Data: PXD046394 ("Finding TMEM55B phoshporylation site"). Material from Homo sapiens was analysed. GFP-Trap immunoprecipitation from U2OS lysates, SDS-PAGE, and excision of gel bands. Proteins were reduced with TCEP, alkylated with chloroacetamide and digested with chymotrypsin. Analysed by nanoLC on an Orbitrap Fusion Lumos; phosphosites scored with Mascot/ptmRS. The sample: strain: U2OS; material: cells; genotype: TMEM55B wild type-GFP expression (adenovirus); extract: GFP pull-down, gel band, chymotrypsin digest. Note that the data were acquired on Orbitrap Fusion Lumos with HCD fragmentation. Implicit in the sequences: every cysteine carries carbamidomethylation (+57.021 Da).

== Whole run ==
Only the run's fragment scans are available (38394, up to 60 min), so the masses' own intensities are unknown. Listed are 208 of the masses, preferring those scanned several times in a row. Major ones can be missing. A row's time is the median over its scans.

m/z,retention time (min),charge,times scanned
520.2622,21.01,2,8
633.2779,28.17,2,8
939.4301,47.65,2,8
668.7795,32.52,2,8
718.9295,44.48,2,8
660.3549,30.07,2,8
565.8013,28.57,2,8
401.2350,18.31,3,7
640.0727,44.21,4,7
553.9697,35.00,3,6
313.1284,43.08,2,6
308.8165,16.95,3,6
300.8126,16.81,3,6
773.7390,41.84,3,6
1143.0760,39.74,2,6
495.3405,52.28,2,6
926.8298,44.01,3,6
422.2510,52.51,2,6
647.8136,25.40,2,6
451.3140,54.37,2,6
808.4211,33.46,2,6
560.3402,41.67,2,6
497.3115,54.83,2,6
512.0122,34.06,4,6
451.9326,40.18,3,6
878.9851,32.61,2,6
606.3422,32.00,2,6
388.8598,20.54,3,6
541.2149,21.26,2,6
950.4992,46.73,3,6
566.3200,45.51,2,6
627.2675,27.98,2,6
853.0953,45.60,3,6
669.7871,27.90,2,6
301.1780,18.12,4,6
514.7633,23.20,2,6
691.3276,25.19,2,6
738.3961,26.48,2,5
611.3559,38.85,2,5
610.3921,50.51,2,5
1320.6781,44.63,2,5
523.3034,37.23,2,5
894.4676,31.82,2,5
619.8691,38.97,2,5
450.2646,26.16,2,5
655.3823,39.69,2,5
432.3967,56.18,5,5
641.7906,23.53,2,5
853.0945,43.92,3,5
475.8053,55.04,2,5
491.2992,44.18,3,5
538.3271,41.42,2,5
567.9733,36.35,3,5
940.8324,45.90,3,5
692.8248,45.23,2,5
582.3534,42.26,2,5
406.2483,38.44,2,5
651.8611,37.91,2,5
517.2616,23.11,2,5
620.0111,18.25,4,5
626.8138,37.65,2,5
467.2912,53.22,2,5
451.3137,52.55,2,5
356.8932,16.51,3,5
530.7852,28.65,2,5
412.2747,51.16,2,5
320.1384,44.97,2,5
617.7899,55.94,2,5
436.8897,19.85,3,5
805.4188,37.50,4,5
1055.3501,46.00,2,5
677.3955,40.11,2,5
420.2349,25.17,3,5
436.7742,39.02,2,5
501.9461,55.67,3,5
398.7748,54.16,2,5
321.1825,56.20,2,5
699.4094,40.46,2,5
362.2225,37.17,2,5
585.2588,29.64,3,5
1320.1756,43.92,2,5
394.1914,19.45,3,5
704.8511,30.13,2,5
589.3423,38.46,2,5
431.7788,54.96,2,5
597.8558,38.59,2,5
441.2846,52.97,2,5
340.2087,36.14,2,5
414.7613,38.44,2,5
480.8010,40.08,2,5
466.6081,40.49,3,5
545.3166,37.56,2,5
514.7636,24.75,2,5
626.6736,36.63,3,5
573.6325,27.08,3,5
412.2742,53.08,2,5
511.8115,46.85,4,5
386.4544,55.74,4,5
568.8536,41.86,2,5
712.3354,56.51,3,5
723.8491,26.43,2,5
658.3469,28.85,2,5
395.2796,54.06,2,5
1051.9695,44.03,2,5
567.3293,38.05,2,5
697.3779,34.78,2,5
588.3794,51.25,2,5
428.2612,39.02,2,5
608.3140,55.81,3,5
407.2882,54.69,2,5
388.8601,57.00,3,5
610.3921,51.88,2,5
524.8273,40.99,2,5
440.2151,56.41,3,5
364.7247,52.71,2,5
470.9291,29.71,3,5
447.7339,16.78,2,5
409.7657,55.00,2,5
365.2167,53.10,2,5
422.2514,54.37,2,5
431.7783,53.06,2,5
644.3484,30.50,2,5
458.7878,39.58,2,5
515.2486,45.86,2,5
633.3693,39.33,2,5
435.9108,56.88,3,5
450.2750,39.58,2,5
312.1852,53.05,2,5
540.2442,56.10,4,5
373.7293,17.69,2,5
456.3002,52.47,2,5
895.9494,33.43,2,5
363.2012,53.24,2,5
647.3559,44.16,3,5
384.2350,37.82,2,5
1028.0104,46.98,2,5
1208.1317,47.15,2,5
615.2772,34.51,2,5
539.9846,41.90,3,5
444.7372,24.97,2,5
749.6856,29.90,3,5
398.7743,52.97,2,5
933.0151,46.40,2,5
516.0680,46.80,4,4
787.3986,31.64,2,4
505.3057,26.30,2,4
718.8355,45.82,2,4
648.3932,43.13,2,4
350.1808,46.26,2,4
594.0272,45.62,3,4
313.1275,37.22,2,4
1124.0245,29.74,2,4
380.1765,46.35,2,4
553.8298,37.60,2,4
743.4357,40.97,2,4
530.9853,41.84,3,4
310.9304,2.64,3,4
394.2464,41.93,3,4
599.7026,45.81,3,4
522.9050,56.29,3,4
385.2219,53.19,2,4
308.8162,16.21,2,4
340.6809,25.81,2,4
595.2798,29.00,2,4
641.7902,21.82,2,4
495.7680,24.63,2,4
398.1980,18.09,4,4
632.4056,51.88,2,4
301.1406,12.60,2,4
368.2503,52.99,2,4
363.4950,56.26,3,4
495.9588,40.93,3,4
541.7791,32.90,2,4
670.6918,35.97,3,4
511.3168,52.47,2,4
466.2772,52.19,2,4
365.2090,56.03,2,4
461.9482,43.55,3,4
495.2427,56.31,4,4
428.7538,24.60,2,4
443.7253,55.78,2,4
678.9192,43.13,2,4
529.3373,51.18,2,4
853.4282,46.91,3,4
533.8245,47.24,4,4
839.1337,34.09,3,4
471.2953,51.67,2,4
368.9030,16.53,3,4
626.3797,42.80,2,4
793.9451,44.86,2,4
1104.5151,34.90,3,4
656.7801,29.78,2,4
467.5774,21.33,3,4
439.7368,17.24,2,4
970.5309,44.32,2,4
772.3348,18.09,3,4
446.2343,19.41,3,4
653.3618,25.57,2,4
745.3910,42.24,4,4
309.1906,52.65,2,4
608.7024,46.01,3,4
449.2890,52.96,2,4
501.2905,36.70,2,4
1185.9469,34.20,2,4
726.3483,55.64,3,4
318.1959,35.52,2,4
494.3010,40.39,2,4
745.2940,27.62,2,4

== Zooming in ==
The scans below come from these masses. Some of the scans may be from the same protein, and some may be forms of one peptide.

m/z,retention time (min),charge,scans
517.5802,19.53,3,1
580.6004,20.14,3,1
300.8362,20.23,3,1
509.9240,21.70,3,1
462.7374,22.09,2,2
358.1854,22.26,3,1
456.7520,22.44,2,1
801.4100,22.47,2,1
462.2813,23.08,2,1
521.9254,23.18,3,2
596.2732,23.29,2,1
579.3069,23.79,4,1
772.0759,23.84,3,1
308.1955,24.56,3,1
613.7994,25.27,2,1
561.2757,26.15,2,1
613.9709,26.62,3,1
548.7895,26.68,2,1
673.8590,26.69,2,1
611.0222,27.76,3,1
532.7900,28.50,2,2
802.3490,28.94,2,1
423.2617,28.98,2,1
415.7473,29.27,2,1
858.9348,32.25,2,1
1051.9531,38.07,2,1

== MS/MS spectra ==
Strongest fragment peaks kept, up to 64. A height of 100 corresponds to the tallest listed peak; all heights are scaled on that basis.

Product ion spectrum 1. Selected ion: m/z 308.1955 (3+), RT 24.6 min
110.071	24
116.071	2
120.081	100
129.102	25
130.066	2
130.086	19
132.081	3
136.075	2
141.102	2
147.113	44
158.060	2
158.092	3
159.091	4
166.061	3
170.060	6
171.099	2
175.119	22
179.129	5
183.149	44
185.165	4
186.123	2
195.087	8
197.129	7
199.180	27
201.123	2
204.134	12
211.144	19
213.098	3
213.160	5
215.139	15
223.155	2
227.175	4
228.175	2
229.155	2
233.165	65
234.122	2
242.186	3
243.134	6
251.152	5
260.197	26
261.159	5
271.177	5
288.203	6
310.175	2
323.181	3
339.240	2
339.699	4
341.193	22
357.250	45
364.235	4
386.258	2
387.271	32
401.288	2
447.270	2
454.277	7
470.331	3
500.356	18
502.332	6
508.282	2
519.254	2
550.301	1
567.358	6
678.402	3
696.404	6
Interpreted peaks: 147.113 -> y1+ +K, 204.134 -> y2+ +G, 341.193 -> y3+ +H, 171.099 -> y3++, 454.277 -> y4+ +I, 567.358 -> y5+ +L, 696.404 -> y6+ +E, 227.175 -> b2+ +LI, 129.102 -> y1-H2O+, 130.086 -> y1-NH3+, 186.123 -> y2-H2O+, 323.181 -> y3-H2O+, 339.699 -> y6-H2O++, 199.180 -> a2+, 364.235 -> int(LIH), 110.071 -> immonium H
Putative IDs:
1. LIELIHGK | confident, 99%
Source protein: Probable helicase senataxin (SETX, Q7Z333)

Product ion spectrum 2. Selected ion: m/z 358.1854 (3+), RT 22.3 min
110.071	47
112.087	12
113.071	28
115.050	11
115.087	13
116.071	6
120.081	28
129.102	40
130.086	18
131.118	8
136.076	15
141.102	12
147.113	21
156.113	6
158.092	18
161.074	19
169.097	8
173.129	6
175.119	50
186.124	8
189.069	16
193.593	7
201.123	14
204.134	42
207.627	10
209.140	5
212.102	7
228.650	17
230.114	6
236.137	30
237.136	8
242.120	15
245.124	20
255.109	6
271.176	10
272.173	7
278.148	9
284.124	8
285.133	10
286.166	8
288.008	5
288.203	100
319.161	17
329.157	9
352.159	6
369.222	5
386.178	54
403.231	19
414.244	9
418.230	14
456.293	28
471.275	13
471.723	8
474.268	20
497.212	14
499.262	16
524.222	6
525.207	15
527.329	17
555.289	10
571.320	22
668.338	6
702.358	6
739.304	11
Interpreted peaks: 147.113 -> y1+ +K, 204.134 -> y2+ +G, 319.161 -> y3+ +D, 418.230 -> y4+ +V, 555.289 -> y5+ +H, 278.148 -> y5++, 702.358 -> y6+ +F, 129.102 -> y1-H2O+, 130.086 -> y1-NH3+, 186.124 -> y2-H2O+, 471.723 -> y8-NH3++, 352.159 -> int(HVD), 110.071 -> immonium H, 120.081 -> immonium F
Putative IDs:
1. IQEFHVDGK | confident, 99%
Source protein: Probable helicase senataxin (SETX, Q7Z333)

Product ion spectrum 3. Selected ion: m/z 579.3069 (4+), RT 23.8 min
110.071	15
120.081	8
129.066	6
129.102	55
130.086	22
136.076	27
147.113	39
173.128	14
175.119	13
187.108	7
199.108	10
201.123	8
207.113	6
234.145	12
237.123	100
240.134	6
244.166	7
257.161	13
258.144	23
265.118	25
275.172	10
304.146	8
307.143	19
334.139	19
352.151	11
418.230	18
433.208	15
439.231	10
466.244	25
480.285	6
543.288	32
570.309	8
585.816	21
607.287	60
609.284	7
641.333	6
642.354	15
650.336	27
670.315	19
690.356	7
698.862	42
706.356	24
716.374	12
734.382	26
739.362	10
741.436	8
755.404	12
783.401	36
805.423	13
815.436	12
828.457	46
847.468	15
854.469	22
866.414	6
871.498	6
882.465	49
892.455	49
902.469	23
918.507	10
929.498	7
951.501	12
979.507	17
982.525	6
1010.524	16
Interpreted peaks: 147.113 -> y1+ +K, 234.145 -> y2+ +S, 418.230 -> y4+ +PS, 585.816 -> y12++, 650.336 -> y13++ +E, 698.862 -> y14++ +P, 466.244 -> y14+++, 201.123 -> b2+ +SL, 439.231 -> b4+ +TH, 734.382 -> b7+ +PPT, 847.468 -> b8+ +I, 918.507 -> b9+ +A, 892.455 -> b18++, 129.102 -> y1-H2O+, 130.086 -> y1-NH3+, 755.404 -> y8-H2O+, 641.333 -> y13-H2O++, 690.356 -> y14-NH3++, 929.498 -> y19-H2O++, 716.374 -> b7-H2O+, 173.128 -> a2+, 480.285 -> int(PPTIA), 110.071 -> immonium H
Putative IDs:
1. SLTHPPTIAPEGSRPQGGLPSSK | confident, 99%
Source protein: Probable helicase senataxin (SETX, Q7Z333)
Probably co-isolated: TYSVVPM(+15.99)TSR/2 at m/z 578.79, with 175.119 -> y1+, 265.118 -> b2+, 352.151 -> b3+, 607.287 -> y5+, 706.356 -> y6+, 805.423 -> y7+

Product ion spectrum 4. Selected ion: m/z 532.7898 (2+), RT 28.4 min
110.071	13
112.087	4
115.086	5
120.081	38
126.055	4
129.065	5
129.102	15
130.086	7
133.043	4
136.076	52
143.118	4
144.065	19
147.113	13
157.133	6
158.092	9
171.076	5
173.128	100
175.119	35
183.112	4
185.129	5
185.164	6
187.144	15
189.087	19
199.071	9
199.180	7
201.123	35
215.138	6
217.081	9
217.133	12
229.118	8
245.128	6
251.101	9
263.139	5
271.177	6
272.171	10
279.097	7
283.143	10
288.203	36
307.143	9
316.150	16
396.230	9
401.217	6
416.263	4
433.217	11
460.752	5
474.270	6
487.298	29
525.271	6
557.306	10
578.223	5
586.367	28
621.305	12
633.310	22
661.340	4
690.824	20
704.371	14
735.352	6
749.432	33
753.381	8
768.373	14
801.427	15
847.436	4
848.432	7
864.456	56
Interpreted peaks: 175.119 -> y1+ +R, 288.203 -> y2+ +L, 416.263 -> y3+ +Q, 487.298 -> y4+ +A, 586.367 -> y5+ +V, 749.432 -> y6+ +Y, 864.456 -> y7+ +D, 201.123 -> b2+ +SL, 316.150 -> b3+ +D, 158.092 -> y1-NH3+, 271.177 -> y2-NH3+, 847.436 -> y7-NH3+, 183.112 -> b2-H2O+, 173.128 -> a2+, 229.118 -> int(LD), 251.101 -> int(DY-CO), 263.139 -> int(YV), 279.097 -> int(DY), 112.087 -> immonium R-NH3, 136.076 -> immonium Y
Putative IDs:
1. SLDYVAQLR | confident, 99%
Source protein: Probable helicase senataxin (SETX, Q7Z333)

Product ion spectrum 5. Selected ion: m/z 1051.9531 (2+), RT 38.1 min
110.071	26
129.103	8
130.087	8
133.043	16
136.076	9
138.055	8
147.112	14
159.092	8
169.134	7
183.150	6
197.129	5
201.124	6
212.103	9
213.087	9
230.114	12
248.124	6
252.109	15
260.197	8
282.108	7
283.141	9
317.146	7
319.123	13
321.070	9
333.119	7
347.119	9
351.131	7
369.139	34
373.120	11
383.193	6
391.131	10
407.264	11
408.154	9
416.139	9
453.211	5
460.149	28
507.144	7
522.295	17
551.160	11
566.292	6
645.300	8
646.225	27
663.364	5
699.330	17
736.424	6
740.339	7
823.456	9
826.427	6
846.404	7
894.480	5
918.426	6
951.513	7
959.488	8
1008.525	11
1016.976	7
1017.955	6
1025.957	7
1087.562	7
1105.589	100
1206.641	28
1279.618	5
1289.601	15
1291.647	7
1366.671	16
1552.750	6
Interpreted peaks: 147.112 -> y1+ +K, 260.197 -> y2+ +L, 407.264 -> y3+ +F, 522.295 -> y4+ +D, 736.424 -> y6+ +TI, 823.456 -> y7+ +S, 894.480 -> y8+ +A, 951.513 -> y9+ +G, 1008.525 -> y10+ +G, 1105.589 -> y11+ +P, 1206.641 -> y12+ +T, 1366.671 -> y13+ +C, 1552.750 -> y14+ +W, 391.131 -> b3+ +(+42.01)-STC, 551.160 -> b4+ +C, 129.103 -> y1-H2O+, 130.087 -> y1-NH3+, 1087.562 -> y11-H2O+, 213.087 -> b2-H2O+, 373.120 -> b3-H2O+, 212.103 -> int(PGG), 283.141 -> int(PGGA), 317.146 -> int(GAST), 319.123 -> int(CW-CO), 321.070 -> int(CC), 347.119 -> int(CW), 507.144 -> int(CCW), 133.043 -> immonium C(cam), 159.092 -> immonium W
Putative IDs:
1. (+42.01)-STCCWCTPGGASTIDFLK | confident, 99%
Source protein: Probable helicase senataxin (SETX, Q7Z333)

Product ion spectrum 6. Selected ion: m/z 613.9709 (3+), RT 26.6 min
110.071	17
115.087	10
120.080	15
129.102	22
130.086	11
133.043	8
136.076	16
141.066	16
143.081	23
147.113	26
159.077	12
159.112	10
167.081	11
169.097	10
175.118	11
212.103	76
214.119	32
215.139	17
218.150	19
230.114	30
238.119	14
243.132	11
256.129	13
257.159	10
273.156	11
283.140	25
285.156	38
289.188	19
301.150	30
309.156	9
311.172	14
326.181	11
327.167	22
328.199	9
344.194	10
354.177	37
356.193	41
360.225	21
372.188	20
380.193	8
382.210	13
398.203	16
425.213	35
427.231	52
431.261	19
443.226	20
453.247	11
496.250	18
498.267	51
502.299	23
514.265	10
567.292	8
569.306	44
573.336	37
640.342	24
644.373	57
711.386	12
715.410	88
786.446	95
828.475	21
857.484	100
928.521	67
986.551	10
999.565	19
Interpreted peaks: 147.113 -> y1+ +K, 218.150 -> y2+ +A, 129.102 -> y1-H2O+, 130.086 -> y1-NH3+, 169.097 -> b2-H2O+, 159.112 -> a2+, 120.080 -> immonium F
Putative IDs:
1. VSTSNEDFSLKDDALAK | tentative, 60%
2. anything else | tentative, 40%
Source protein: Probable helicase senataxin (SETX, Q7Z333), if the peptide is right

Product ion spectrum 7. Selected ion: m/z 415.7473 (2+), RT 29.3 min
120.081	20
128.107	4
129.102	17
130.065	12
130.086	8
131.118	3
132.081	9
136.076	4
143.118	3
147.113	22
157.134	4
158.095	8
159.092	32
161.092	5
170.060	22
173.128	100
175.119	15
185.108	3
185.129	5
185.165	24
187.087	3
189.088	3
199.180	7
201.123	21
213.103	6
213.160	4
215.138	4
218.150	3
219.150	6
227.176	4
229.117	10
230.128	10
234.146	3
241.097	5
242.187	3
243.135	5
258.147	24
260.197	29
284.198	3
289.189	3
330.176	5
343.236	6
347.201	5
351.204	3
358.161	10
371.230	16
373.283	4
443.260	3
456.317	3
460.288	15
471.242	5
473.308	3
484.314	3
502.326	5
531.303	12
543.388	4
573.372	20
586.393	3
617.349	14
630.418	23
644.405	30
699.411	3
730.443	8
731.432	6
Interpreted peaks: 175.119 -> y1+ +R, 347.201 -> y3+ +TA, 460.288 -> y4+ +L, 573.372 -> y5+ +I, 644.405 -> y6+ +A, 158.095 -> y1-NH3+, 330.176 -> y3-NH3+, 443.260 -> y4-NH3+, 230.128 -> a2+, 159.092 -> immonium W
Putative IDs:
1. WAILTAR | confident, 99%
Source protein: Probable helicase senataxin (SETX, Q7Z333)

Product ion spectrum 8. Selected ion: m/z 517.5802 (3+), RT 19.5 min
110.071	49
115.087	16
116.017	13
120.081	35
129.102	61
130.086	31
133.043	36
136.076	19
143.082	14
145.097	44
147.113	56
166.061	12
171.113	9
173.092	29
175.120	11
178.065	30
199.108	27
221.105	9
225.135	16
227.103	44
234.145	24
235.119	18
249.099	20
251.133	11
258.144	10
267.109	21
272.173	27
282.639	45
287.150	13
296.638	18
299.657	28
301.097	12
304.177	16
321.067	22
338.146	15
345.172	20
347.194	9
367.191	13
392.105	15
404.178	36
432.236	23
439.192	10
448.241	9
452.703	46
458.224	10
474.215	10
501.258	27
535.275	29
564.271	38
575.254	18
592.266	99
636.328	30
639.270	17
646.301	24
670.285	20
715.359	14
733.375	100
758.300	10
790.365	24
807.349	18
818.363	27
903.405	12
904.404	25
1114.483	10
Interpreted peaks: 147.113 -> y1+ +K, 347.194 -> y3+ +AE, 448.241 -> y4+ +T, 535.275 -> y5+ +S, 733.375 -> y7+ +PT, 367.191 -> y7++, 304.177 -> b2+ +FR, 432.236 -> b3+ +Q, 592.266 -> b4+ +C, 296.638 -> b4++, 818.363 -> b6+ +PE, 129.102 -> y1-H2O+, 130.086 -> y1-NH3+, 258.144 -> y2-H2O+, 715.359 -> y7-H2O+, 287.150 -> b2-NH3+, 564.271 -> a4+, 790.365 -> a6+, 458.224 -> int(PTSTA), 120.081 -> immonium F, 133.043 -> immonium C(cam)
Putative IDs:
1. FRQCPEPTSTAEK | confident, 99%
Source protein: Probable helicase senataxin (SETX, Q7Z333)
Probably co-isolated: CCAAADPHECYAK/3 at m/z 518.20, with 321.067 -> b2+, 392.105 -> b3+, 670.285 -> y5+, 807.349 -> y6+, 904.404 -> y7+

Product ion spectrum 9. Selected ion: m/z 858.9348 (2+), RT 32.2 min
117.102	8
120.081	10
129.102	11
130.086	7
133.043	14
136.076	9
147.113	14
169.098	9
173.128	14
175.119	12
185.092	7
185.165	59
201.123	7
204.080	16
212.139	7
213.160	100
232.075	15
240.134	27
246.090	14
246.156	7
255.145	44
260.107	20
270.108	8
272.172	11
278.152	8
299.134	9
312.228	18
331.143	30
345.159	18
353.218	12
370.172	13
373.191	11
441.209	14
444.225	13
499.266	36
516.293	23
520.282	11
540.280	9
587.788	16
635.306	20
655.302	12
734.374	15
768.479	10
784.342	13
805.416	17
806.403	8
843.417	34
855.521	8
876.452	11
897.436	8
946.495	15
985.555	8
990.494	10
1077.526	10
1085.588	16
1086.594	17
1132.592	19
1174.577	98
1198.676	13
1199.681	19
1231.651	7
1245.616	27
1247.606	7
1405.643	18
Interpreted peaks: 147.113 -> y1+ +K, 278.152 -> y2+ +M, 520.282 -> y4+ +EL, 635.306 -> y5+ +D, 734.374 -> y6+ +V, 805.416 -> y7+ +A, 876.452 -> y8+ +A, 990.494 -> y9+ +N, 1077.526 -> y10+ +S, 1174.577 -> y11+ +P, 587.788 -> y11++, 1245.616 -> y12+ +A, 1405.643 -> y13+ +C, 213.160 -> b2+ +VL, 312.228 -> b3+ +V, 129.102 -> y1-H2O+, 130.086 -> y1-NH3+, 185.165 -> a2+, 169.098 -> int(AP), 185.092 -> int(PS), 204.080 -> int(CA-CO), 232.075 -> int(CA), 260.107 -> int(VC), 299.134 -> int(PSN), 331.143 -> int(VCA), 370.172 -> int(APSN), 373.191 -> int(LVC), 441.209 -> int(PSNAA), 444.225 -> int(LVCA), 540.280 -> int(PSNAAV), 133.043 -> immonium C(cam)
Putative IDs:
1. VLVCAPSNAAVDELMK | confident, 99%
Source protein: Probable helicase senataxin (SETX, Q7Z333)

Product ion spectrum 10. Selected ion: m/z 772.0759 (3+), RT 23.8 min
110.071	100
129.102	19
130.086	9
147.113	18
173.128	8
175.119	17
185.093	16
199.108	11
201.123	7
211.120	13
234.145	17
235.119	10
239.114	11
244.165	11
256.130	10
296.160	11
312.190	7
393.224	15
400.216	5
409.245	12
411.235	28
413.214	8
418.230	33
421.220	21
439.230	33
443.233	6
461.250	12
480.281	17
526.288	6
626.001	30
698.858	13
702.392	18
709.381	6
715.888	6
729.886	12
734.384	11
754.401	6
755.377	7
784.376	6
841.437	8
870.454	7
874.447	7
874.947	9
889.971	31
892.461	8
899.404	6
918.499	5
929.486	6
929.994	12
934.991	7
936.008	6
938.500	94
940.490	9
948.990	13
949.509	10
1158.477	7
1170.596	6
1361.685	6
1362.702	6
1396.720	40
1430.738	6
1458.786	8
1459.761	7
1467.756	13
Same neutral mass as scan 3, in a different charge state and at about the same time. Recurring here: scan 3's b4+, b7+, b9+, b18++, y1+, y2+, y4+ and y14++.
Interpreted peaks: 147.113 -> y1+ +K, 234.145 -> y2+ +S, 418.230 -> y4+ +PS, 1396.720 -> y14+, 698.858 -> y14++, 1467.756 -> y15+ +A, 841.437 -> y17++ +TI, 889.971 -> y18++ +P, 938.500 -> y19++ +P, 201.123 -> b2+ +SL, 439.230 -> b4+ +TH, 734.384 -> b7+ +PPT, 918.499 -> b9+ +IA, 892.461 -> b18++, 948.990 -> b19++ +L, 129.102 -> y1-H2O+, 130.086 -> y1-NH3+, 400.216 -> y4-H2O+, 929.486 -> y19-H2O++, 929.994 -> y19-NH3++, 421.220 -> b4-H2O+, 940.490 -> b19-NH3++, 173.128 -> a2+, 411.235 -> a4+, 185.093 -> int(PS), 199.108 -> int(PT), 211.120 -> int(TH-CO), 235.119 -> int(HP), 239.114 -> int(TH), 296.160 -> int(PPT), 312.190 -> int(PTI), 409.245 -> int(PPTI), 480.281 -> int(PPTIA), 110.071 -> immonium H
Putative IDs:
1. SLTHPPTIAPEGSRPQGGLPSSK | confident, 99%
Source protein: Probable helicase senataxin (SETX, Q7Z333)

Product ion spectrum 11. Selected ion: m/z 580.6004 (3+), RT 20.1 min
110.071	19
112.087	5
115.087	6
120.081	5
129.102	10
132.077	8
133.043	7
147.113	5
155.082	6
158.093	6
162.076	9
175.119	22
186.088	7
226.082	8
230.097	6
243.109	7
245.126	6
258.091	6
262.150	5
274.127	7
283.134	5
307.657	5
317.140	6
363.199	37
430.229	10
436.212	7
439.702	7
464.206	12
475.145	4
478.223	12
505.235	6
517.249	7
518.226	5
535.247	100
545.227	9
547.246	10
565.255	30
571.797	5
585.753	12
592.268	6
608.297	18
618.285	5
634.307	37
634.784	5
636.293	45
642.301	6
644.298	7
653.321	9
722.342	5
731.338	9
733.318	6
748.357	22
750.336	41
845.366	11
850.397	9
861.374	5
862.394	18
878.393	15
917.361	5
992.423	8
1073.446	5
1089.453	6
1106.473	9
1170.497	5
Interpreted peaks: 175.119 -> y1+ +R, 262.150 -> y2+ +S, 363.199 -> y3+ +T, 478.223 -> y4+ +D, 535.247 -> y5+ +G, 634.307 -> y6+ +V, 748.357 -> y7+ +N, 862.394 -> y8+ +N, 317.140 -> b2+ +RC, 464.206 -> b3+ +F, 565.255 -> b4+ +T, 283.134 -> b4++, 636.293 -> b5+ +A, 750.336 -> b6+ +N, 878.393 -> b7+ +Q, 439.702 -> b7++, 992.423 -> b8+ +N, 1106.473 -> b9+ +N, 158.093 -> y1-NH3+, 245.126 -> y2-NH3+, 518.226 -> y5-NH3+, 731.338 -> y7-NH3+, 845.366 -> y8-NH3+, 547.246 -> b4-H2O+, 274.127 -> b4-H2O++, 618.285 -> b5-H2O+, 733.318 -> b6-NH3+, 861.374 -> b7-NH3+, 1089.453 -> b9-NH3+, 545.227 -> b9-NH3++, 436.212 -> a3+, 608.297 -> a5+, 722.342 -> a6+, 850.397 -> a7+, 186.088 -> int(AN), 243.109 -> int(NQ), 112.087 -> immonium R-NH3, 120.081 -> immonium F, 133.043 -> immonium C(cam)
Putative IDs:
1. RCFTANQNNVGDTSR | confident, 99%
Source protein: Probable helicase senataxin (SETX, Q7Z333)

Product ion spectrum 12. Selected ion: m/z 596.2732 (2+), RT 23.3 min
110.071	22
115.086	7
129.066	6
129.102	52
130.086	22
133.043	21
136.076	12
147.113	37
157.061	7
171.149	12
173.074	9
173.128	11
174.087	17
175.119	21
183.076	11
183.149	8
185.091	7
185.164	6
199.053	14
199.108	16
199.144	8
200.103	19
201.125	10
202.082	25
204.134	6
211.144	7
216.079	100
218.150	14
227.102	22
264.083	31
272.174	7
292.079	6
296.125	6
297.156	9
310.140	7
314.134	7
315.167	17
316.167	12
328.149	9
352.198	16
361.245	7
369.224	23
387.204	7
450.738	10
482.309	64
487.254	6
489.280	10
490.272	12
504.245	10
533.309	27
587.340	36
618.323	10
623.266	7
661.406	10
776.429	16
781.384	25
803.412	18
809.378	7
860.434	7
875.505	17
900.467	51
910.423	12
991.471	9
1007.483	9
Interpreted peaks: 147.113 -> y1+ +K, 361.245 -> y3+ +TI, 587.340 -> y5+ +PE, 803.412 -> y7+ +SE, 900.467 -> y8+ +P, 450.738 -> y8++, 292.079 -> b2+ +CM, 129.102 -> y1-H2O+, 130.086 -> y1-NH3+, 133.043 -> a1+, 264.083 -> a2+, 296.125 -> int(PSE-H2O), 310.140 -> int(PET-H2O), 314.134 -> int(PSE), 328.149 -> int(PET)
Putative IDs:
1. CMPSEPETIK | confident, 99%
Source protein: Probable helicase senataxin (SETX, Q7Z333)
Probably co-isolated: NSLVDKPFAAK/2 at m/z 595.33, with 202.082 -> b2+, 218.150 -> y2+, 315.167 -> b3+, 533.309 -> y5+, 661.406 -> y6+, 776.429 -> y7+, 875.505 -> y8+

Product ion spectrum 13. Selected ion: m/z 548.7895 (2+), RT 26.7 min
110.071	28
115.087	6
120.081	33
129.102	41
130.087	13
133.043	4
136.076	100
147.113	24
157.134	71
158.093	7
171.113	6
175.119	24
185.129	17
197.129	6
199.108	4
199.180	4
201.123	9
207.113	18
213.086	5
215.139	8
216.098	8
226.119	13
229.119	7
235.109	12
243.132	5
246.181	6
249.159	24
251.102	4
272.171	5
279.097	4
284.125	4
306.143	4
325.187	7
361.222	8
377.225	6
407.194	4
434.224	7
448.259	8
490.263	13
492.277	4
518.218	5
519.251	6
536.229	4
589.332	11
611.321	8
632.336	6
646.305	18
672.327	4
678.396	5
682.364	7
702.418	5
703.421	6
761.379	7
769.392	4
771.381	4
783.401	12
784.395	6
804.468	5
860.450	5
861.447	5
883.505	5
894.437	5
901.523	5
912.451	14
Interpreted peaks: 147.113 -> y1+ +K, 246.181 -> y2+ +V, 377.225 -> y3+ +M, 448.259 -> y4+ +A, 611.321 -> y5+ +Y, 682.364 -> y6+ +A, 783.401 -> y7+ +T, 912.451 -> y8+ +E, 185.129 -> b2+ +AI, 129.102 -> y1-H2O+, 130.087 -> y1-NH3+, 894.437 -> y8-H2O+, 157.134 -> a2+, 306.143 -> int(AYA), 407.194 -> int(TAYA), 136.076 -> immonium Y
Putative IDs:
1. AIETAYAMVK | confident, 99%
Source protein: Probable helicase senataxin (SETX, Q7Z333)
Probably co-isolated: KVPQVSTPTLVEVSR/3 at m/z 547.32, with 175.119 -> y1+, 361.222 -> y3+, 490.263 -> y4+, 589.332 -> y5+, 702.418 -> y6+

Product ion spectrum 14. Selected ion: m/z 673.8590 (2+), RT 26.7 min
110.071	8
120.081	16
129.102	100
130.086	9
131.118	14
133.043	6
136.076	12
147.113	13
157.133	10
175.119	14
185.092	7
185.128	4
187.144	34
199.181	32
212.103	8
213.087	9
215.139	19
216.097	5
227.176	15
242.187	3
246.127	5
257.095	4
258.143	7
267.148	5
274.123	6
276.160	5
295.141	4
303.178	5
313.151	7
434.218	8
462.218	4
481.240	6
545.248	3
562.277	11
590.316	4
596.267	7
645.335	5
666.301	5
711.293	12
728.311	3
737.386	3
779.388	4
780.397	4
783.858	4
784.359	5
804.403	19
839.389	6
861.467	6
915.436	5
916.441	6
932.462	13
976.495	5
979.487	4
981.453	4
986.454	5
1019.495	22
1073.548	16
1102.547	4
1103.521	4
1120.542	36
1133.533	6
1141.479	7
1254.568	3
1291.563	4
Interpreted peaks: 175.119 -> y1+ +R, 303.178 -> y2+ +Q, 434.218 -> y3+ +M, 562.277 -> y4+ +Q, 804.403 -> y6+ +EL, 932.462 -> y7+ +Q, 1019.495 -> y8+ +S, 1120.542 -> y9+ +T, 227.176 -> b2+ +LL, 545.248 -> y4-NH3+, 915.436 -> y7-NH3+, 1103.521 -> y9-NH3+, 199.181 -> a2+, 916.441 -> y7-NH3+ 13C
Putative IDs:
1. LLTSQELQMQR | confident, 99%
Source protein: Probable helicase senataxin (SETX, Q7Z333)
Probably co-isolated: TIFFKDDGNYK/2 at m/z 674.33, with 147.113 -> y1+, 215.139 -> b2+, 481.240 -> y4+, 596.267 -> y5+, 711.293 -> y6+, 839.389 -> y7+, 986.454 -> y8+, 1133.533 -> y9+

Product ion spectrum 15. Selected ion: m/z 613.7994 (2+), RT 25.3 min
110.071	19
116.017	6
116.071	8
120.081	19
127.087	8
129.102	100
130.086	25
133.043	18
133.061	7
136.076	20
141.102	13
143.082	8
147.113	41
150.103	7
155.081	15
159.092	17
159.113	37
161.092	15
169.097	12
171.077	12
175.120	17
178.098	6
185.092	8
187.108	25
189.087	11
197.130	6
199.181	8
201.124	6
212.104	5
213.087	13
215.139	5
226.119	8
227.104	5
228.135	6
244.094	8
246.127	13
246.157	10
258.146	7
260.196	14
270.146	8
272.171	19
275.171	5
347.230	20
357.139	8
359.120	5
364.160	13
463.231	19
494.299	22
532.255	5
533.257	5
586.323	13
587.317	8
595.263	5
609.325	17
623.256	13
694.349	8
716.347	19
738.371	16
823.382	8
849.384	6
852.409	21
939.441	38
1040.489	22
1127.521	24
Interpreted peaks: 147.113 -> y1+ +K, 260.196 -> y2+ +L, 347.230 -> y3+ +S, 494.299 -> y4+ +F, 609.325 -> y5+ +D, 738.371 -> y6+ +E, 852.409 -> y7+ +N, 939.441 -> y8+ +S, 1040.489 -> y9+ +T, 1127.521 -> y10+ +S, 187.108 -> b2+ +VS, 129.102 -> y1-H2O+, 130.086 -> y1-NH3+, 169.097 -> b2-H2O+, 270.146 -> b3-H2O+, 159.113 -> a2+, 359.120 -> int(NED), 120.081 -> immonium F
Putative IDs:
1. VSTSNEDFSLK | confident, 99%
Source protein: Probable helicase senataxin (SETX, Q7Z333)

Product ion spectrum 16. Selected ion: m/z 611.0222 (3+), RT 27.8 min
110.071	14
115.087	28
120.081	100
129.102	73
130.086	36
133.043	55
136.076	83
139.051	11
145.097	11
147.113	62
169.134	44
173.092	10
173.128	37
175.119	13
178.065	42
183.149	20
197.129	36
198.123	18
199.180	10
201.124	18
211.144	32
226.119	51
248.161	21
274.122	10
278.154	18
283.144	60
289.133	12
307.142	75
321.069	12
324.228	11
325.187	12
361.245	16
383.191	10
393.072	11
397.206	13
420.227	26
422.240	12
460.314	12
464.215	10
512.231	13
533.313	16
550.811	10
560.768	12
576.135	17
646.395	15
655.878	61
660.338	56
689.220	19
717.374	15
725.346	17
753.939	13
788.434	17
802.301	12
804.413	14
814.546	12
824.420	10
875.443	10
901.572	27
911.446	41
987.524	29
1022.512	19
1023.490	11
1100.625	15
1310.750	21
Interpreted peaks: 147.113 -> y1+ +K, 278.154 -> y2+ +M, 464.215 -> y4+ +GE, 660.338 -> y6+ +PV, 788.434 -> y7+ +K, 987.524 -> y9+ +AQ, 550.811 -> y10++ +I, 1310.750 -> y12+ +PL, 655.878 -> y12++, 753.939 -> y14++ +PV, 197.129 -> b2+ +VP, 325.187 -> b3+ +Q, 422.240 -> b4+ +P, 129.102 -> y1-H2O+, 130.086 -> y1-NH3+, 169.134 -> a2+, 324.228 -> int(PLI), 383.191 -> int(PVGE)
Putative IDs:
1. VPQPVPLIAQKPVGEMK | confident, 99%
Source protein: Probable helicase senataxin (SETX, Q7Z333)
Probably co-isolated: CCSGAIIVLTK/2 at m/z 611.32, with 248.161 -> y2+, 321.069 -> b2+, 361.245 -> y3+, 460.314 -> y4+, 814.546 -> y8+, 901.572 -> y9+

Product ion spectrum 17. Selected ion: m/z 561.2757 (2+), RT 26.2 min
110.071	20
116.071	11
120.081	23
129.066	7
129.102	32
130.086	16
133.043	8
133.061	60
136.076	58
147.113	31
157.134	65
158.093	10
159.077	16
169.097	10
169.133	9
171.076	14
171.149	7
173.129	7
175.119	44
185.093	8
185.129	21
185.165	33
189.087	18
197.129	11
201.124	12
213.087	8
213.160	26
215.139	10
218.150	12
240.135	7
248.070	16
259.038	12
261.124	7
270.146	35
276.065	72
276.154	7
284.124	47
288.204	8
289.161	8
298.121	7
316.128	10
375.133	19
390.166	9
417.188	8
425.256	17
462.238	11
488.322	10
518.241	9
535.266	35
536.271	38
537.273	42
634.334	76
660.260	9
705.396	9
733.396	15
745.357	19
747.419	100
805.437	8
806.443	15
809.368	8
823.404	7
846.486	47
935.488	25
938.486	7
Interpreted peaks: 175.119 -> y1+ +R, 535.266 -> y4+ +TCV, 634.334 -> y5+ +V, 747.419 -> y6+ +I, 846.486 -> y7+ +V, 276.065 -> b2+ +DC, 375.133 -> b3+ +V, 158.093 -> y1-NH3+, 417.188 -> y3-NH3+, 518.241 -> y4-NH3+, 248.070 -> a2+, 133.043 -> immonium C(cam)
Putative IDs:
1. DCVIVTCVR | confident, 99%
Source protein: Probable helicase senataxin (SETX, Q7Z333)

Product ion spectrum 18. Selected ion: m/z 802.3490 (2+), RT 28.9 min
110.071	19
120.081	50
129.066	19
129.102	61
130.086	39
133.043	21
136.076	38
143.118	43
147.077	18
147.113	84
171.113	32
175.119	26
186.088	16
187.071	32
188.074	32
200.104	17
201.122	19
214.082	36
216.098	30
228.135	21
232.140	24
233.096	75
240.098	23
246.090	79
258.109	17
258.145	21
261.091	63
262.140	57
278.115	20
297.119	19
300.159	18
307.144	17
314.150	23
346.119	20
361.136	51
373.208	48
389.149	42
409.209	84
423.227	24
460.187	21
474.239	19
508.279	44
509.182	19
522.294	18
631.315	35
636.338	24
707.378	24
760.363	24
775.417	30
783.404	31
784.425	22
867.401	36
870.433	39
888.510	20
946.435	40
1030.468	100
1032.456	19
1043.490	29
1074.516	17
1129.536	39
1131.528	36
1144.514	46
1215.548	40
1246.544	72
Interpreted peaks: 147.113 -> y1+ +K, 262.140 -> y2+ +D, 409.209 -> y3+ +F, 508.279 -> y4+ +V, 636.338 -> y5+ +Q, 783.404 -> y6+ +F, 870.433 -> y7+ +S, 1030.468 -> y8+ +C, 1144.514 -> y9+ +N, 1215.548 -> y10+ +A, 261.091 -> b2+ +ME, 389.149 -> b3+ +Q, 460.187 -> b4+ +A, 129.102 -> y1-H2O+, 130.086 -> y1-NH3+, 233.096 -> a2+, 346.119 -> int(ANC), 509.182 -> int(NCSF), 120.081 -> immonium F, 133.043 -> immonium C(cam)
Putative IDs:
1. MEQANCSFQVFDK | confident, 99%
Source protein: Probable helicase senataxin (SETX, Q7Z333)
Probably co-isolated: SSGEIVYCGQVFEK/2 at m/z 801.88, with 361.136 -> b4+, 423.227 -> y3+, 522.294 -> y4+, 707.378 -> y6+, 867.401 -> y7+, 1129.536 -> y9+

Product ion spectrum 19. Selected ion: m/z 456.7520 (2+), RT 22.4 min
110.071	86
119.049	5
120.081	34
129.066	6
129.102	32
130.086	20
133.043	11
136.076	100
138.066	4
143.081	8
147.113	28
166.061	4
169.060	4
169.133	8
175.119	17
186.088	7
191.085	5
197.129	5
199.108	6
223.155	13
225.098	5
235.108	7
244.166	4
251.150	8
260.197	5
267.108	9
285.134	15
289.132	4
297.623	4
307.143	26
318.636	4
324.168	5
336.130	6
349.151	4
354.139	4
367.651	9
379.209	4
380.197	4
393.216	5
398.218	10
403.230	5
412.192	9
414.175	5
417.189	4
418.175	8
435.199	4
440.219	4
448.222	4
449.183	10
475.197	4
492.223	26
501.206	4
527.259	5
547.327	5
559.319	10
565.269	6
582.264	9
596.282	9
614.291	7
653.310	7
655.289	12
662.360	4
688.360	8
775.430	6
Interpreted peaks: 147.113 -> y1+ +K, 260.197 -> y2+ +L, 662.360 -> y6+, 775.430 -> y7+ +I, 251.150 -> b2+ +HI, 380.197 -> b3+ +E, 582.264 -> b5+ +MA, 653.310 -> b6+ +A, 129.102 -> y1-H2O+, 130.086 -> y1-NH3+, 223.155 -> a2+, 110.071 -> immonium H
Putative IDs:
1. HIEMAALK | confident, 99%
Source protein: Probable helicase senataxin (SETX, Q7Z333)

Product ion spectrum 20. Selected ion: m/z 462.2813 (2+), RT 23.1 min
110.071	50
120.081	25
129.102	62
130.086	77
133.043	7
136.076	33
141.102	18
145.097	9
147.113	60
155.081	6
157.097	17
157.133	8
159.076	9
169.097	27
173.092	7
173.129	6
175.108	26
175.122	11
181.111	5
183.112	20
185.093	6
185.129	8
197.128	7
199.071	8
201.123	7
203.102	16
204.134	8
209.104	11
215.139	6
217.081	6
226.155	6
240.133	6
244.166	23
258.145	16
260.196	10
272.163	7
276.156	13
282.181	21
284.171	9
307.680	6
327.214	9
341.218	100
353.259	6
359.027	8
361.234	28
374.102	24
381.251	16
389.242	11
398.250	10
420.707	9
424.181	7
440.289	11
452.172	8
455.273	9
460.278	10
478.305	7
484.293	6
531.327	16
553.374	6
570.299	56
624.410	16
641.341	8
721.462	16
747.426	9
Interpreted peaks: 147.113 -> y1+ +K, 244.166 -> y2+ +P, 341.218 -> y3+ +P, 440.289 -> y4+ +V, 553.374 -> y5+ +I, 624.410 -> y6+ +A, 721.462 -> y7+ +P, 361.234 -> y7++, 203.102 -> b2+ +TT, 129.102 -> y1-H2O+, 130.086 -> y1-NH3+, 226.155 -> y2-H2O+, 185.093 -> b2-H2O+, 175.108 -> a2+, 272.163 -> a3+, 282.181 -> int(PAI), 381.251 -> int(PAIV), 478.305 -> int(PAIVP)
Putative IDs:
1. TTPAIVPPK | confident, 99%
Source protein: Probable helicase senataxin (SETX, Q7Z333)
Probably co-isolated: RAVAGDASESALLK/3 at m/z 463.26, with 260.196 -> y2+, 327.214 -> b3+, 398.250 -> b4+, 455.273 -> b5+, 570.299 -> b6+, 641.341 -> b7+, 747.426 -> y7+

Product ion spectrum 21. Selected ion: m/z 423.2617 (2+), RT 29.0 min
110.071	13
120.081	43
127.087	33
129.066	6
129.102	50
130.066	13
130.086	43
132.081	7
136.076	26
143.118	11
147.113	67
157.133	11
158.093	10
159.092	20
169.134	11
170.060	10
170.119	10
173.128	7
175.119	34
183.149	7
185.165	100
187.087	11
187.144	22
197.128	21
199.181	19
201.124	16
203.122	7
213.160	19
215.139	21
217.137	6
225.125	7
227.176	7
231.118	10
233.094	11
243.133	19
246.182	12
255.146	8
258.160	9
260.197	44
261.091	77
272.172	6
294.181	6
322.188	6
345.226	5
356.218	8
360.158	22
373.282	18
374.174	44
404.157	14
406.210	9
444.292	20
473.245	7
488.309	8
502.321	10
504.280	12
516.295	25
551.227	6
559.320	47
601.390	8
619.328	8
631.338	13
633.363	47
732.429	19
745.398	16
Interpreted peaks: 147.113 -> y1+ +K, 260.197 -> y2+ +I, 373.282 -> y3+ +I, 502.321 -> y4+ +E, 633.363 -> y5+ +M, 732.429 -> y6+ +V, 213.160 -> b2+ +LV, 473.245 -> b4+ +ME, 129.102 -> y1-H2O+, 130.086 -> y1-NH3+, 185.165 -> a2+, 356.218 -> int(EII), 360.158 -> int(VME), 374.174 -> int(MEI)
Putative IDs:
1. LVMEIIK | confident, 99%
Source protein: Probable helicase senataxin (SETX, Q7Z333)

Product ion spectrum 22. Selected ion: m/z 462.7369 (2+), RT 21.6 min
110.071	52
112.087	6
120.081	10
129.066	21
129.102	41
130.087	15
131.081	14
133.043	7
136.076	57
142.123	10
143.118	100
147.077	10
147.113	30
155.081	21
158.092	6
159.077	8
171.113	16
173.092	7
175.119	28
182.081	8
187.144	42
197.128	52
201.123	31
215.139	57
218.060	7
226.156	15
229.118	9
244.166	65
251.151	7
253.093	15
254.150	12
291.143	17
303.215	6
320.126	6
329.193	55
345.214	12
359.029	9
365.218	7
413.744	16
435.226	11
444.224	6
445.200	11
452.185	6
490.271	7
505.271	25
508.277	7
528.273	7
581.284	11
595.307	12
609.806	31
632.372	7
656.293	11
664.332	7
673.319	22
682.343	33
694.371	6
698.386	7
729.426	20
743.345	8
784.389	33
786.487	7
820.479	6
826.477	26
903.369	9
Interpreted peaks: 147.113 -> y1+ +K, 244.166 -> y2+ +P, 345.214 -> y3+ +T, 508.277 -> y4+ +Y, 595.307 -> y5+ +S, 682.343 -> y6+ +S, 129.102 -> y1-H2O+, 130.087 -> y1-NH3+, 226.156 -> y2-H2O+, 490.271 -> y4-H2O+, 664.332 -> y6-H2O+, 215.139 -> a2+, 136.076 -> immonium Y
Putative IDs:
1. EISSYTPK | confident, 99%
Source protein: Probable helicase senataxin (SETX, Q7Z333)

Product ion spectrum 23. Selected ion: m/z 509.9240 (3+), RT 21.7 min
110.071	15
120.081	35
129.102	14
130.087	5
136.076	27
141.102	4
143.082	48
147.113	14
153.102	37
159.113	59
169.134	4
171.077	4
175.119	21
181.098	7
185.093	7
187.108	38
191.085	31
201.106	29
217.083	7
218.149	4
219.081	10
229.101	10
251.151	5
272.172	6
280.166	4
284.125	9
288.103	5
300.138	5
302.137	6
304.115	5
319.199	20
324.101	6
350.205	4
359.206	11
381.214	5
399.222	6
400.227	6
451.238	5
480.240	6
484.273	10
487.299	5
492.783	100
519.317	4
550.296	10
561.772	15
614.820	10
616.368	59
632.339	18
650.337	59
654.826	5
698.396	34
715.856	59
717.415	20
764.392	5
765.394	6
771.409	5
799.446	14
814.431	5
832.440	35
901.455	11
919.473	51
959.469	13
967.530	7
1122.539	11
Interpreted peaks: 175.119 -> y1+ +R, 632.339 -> y6+, 492.783 -> y9++ +PVR, 550.296 -> y10++ +D, 614.820 -> y11++ +E, 650.337 -> y12++ +A, 715.856 -> y13++ +M, 229.101 -> b2+ +PM, 300.138 -> b3+ +A, 771.409 -> y7-NH3+, 967.530 -> y9-NH3+, 484.273 -> y9-NH3++, 201.106 -> a2+
Putative IDs:
1. PMAEDPVRPSSSVR | confident, 99%
Source protein: Probable helicase senataxin (SETX, Q7Z333)

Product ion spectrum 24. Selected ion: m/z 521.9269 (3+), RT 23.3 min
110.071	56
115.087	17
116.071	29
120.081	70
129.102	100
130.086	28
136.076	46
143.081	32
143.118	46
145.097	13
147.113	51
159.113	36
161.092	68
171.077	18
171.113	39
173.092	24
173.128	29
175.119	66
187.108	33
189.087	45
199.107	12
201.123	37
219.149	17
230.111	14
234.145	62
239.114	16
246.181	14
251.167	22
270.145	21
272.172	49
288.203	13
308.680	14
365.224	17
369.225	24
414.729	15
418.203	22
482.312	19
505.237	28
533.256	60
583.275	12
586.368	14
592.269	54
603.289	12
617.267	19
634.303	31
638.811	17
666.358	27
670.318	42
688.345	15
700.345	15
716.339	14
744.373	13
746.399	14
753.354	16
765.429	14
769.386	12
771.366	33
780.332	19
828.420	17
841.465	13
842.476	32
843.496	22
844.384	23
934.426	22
Interpreted peaks: 147.113 -> y1+ +K, 234.145 -> y2+ +S, 533.256 -> y5+ +PSD, 634.303 -> y6+ +T, 771.366 -> y7+ +H, 934.426 -> y8+ +Y, 603.289 -> y11++ +ASL, 638.811 -> y12++ +A, 688.345 -> y13++ +V, 189.087 -> b2+ +TS, 129.102 -> y1-H2O+, 130.086 -> y1-NH3+, 753.354 -> y7-H2O+, 171.077 -> b2-H2O+, 270.145 -> b3-H2O+, 161.092 -> a2+, 110.071 -> immonium H, 136.076 -> immonium Y
Putative IDs:
1. TSVAASLYHTPSDSK | confident, 99%
Source protein: Probable helicase senataxin (SETX, Q7Z333)

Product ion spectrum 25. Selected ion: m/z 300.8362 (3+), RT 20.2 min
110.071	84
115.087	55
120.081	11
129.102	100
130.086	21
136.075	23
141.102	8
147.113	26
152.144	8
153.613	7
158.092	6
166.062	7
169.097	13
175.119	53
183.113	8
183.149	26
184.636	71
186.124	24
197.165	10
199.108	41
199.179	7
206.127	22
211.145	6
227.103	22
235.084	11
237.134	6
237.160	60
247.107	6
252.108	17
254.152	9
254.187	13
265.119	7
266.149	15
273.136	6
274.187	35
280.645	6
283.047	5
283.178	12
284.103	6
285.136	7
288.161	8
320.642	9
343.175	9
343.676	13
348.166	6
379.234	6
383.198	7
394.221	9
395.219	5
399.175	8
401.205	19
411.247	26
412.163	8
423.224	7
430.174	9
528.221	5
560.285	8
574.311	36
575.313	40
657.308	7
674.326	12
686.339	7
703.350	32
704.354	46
Interpreted peaks: 147.113 -> y1+ +K, 423.224 -> y3+ +FE, 560.285 -> y4+ +H, 280.645 -> y4++, 674.326 -> y5+ +N, 129.102 -> y1-H2O+, 130.086 -> y1-NH3+, 199.179 -> a2+, 110.071 -> immonium H, 120.081 -> immonium F
Putative IDs:
1. LINHFEK | fairly confident, 95%
Source protein: Probable helicase senataxin (SETX, Q7Z333)

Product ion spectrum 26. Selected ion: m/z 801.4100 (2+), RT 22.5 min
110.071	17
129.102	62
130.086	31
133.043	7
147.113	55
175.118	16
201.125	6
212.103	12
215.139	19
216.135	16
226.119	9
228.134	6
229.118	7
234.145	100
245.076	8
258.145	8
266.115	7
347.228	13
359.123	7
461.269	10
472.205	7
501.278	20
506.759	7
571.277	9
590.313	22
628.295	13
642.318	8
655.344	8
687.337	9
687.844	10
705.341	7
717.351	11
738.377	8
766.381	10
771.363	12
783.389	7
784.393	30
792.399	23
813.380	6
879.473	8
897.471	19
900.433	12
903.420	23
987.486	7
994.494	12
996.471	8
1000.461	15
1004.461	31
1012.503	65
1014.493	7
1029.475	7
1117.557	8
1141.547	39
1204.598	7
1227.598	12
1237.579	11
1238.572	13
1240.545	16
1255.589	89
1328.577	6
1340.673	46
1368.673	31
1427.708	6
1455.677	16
Interpreted peaks: 147.113 -> y1+ +K, 234.145 -> y2+ +S, 347.228 -> y3+ +I, 461.269 -> y4+ +N, 590.313 -> y5+ +E, 705.341 -> y6+ +D, 655.344 -> b5+, 784.393 -> b6+ +E, 897.471 -> b7+ +L, 1012.503 -> b8+ +D, 506.759 -> b8++, 1141.547 -> b9+ +E, 571.277 -> b9++, 1255.589 -> b10+ +N, 628.295 -> b10++, 1368.673 -> b11+ +I, 129.102 -> y1-H2O+, 130.086 -> y1-NH3+, 216.135 -> y2-H2O+, 687.337 -> y6-H2O+, 766.381 -> b6-H2O+, 879.473 -> b7-H2O+, 994.494 -> b8-H2O+, 1237.579 -> b10-H2O+, 1238.572 -> b10-NH3+, 215.139 -> a2+, 1227.598 -> a10+, 1340.673 -> a11+, 792.399 -> parent-H2O++, 201.125 -> int(IS), 228.134 -> int(NI), 229.118 -> int(LD), 245.076 -> int(DE), 472.205 -> int(LDEN)
Putative IDs:
1. EIQRQELDENISK | confident, 99%
Source protein: Probable helicase senataxin (SETX, Q7Z333)

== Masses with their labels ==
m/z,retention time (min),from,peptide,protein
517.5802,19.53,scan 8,FRQCPEPTSTAEK,SETX
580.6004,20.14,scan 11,RCFTANQNNVGDTSR,SETX
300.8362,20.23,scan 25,LINHFEK,SETX
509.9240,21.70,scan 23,PMAEDPVRPSSSVR,SETX
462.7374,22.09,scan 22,EISSYTPK,SETX
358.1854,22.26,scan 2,IQEFHVDGK,SETX
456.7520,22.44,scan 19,HIEMAALK,SETX
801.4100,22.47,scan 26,EIQRQELDENISK,SETX
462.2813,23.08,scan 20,TTPAIVPPK,SETX
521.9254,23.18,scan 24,TSVAASLYHTPSDSK,SETX
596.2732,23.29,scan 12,CMPSEPETIK,SETX
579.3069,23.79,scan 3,SLTHPPTIAPEGSRPQGGLPSSK,SETX
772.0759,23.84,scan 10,SLTHPPTIAPEGSRPQGGLPSSK,SETX
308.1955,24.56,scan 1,LIELIHGK,SETX
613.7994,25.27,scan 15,VSTSNEDFSLK,SETX
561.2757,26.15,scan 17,DCVIVTCVR,SETX
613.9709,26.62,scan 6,VSTSNEDFSLKDDALAK (uncertain),"SETX, if the peptide is right"
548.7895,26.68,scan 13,AIETAYAMVK,SETX
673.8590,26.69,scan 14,LLTSQELQMQR,SETX
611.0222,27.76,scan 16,VPQPVPLIAQKPVGEMK,SETX
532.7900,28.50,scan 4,SLDYVAQLR,SETX
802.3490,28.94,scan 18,MEQANCSFQVFDK,SETX
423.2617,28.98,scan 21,LVMEIIK,SETX
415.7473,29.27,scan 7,WAILTAR,SETX
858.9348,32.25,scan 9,VLVCAPSNAAVDELMK,SETX
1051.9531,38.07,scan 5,(+42.01)-STCCWCTPGGASTIDFLK,SETX

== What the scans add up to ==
- Scans 1, 2, 3, 4, 5, 7, 8, 9, 10, 11, 12, 13, 14, 15, 16, 17, 18, 19, 20, 21, 22, 23, 24, 25 and 26: 24 peptides of Probable helicase senataxin (SETX, Q7Z333). These scans cover residues 2-19, 69-75, 140-152, 170-176, 717-724, 758-768, 886-894, 996-1010, 1168-1181, 1264-1272, 1274-1286, 1303-1311, 1342-1352, 1416-1425, 1474-1481, 1519-1526, 1637-1653, 1941-1950, 2003-2018, 2106-2118, 2322-2328, 2383-2391, 2472-2494 and 2502-2516 of its 2677 residues. Scan 6 may belong here too.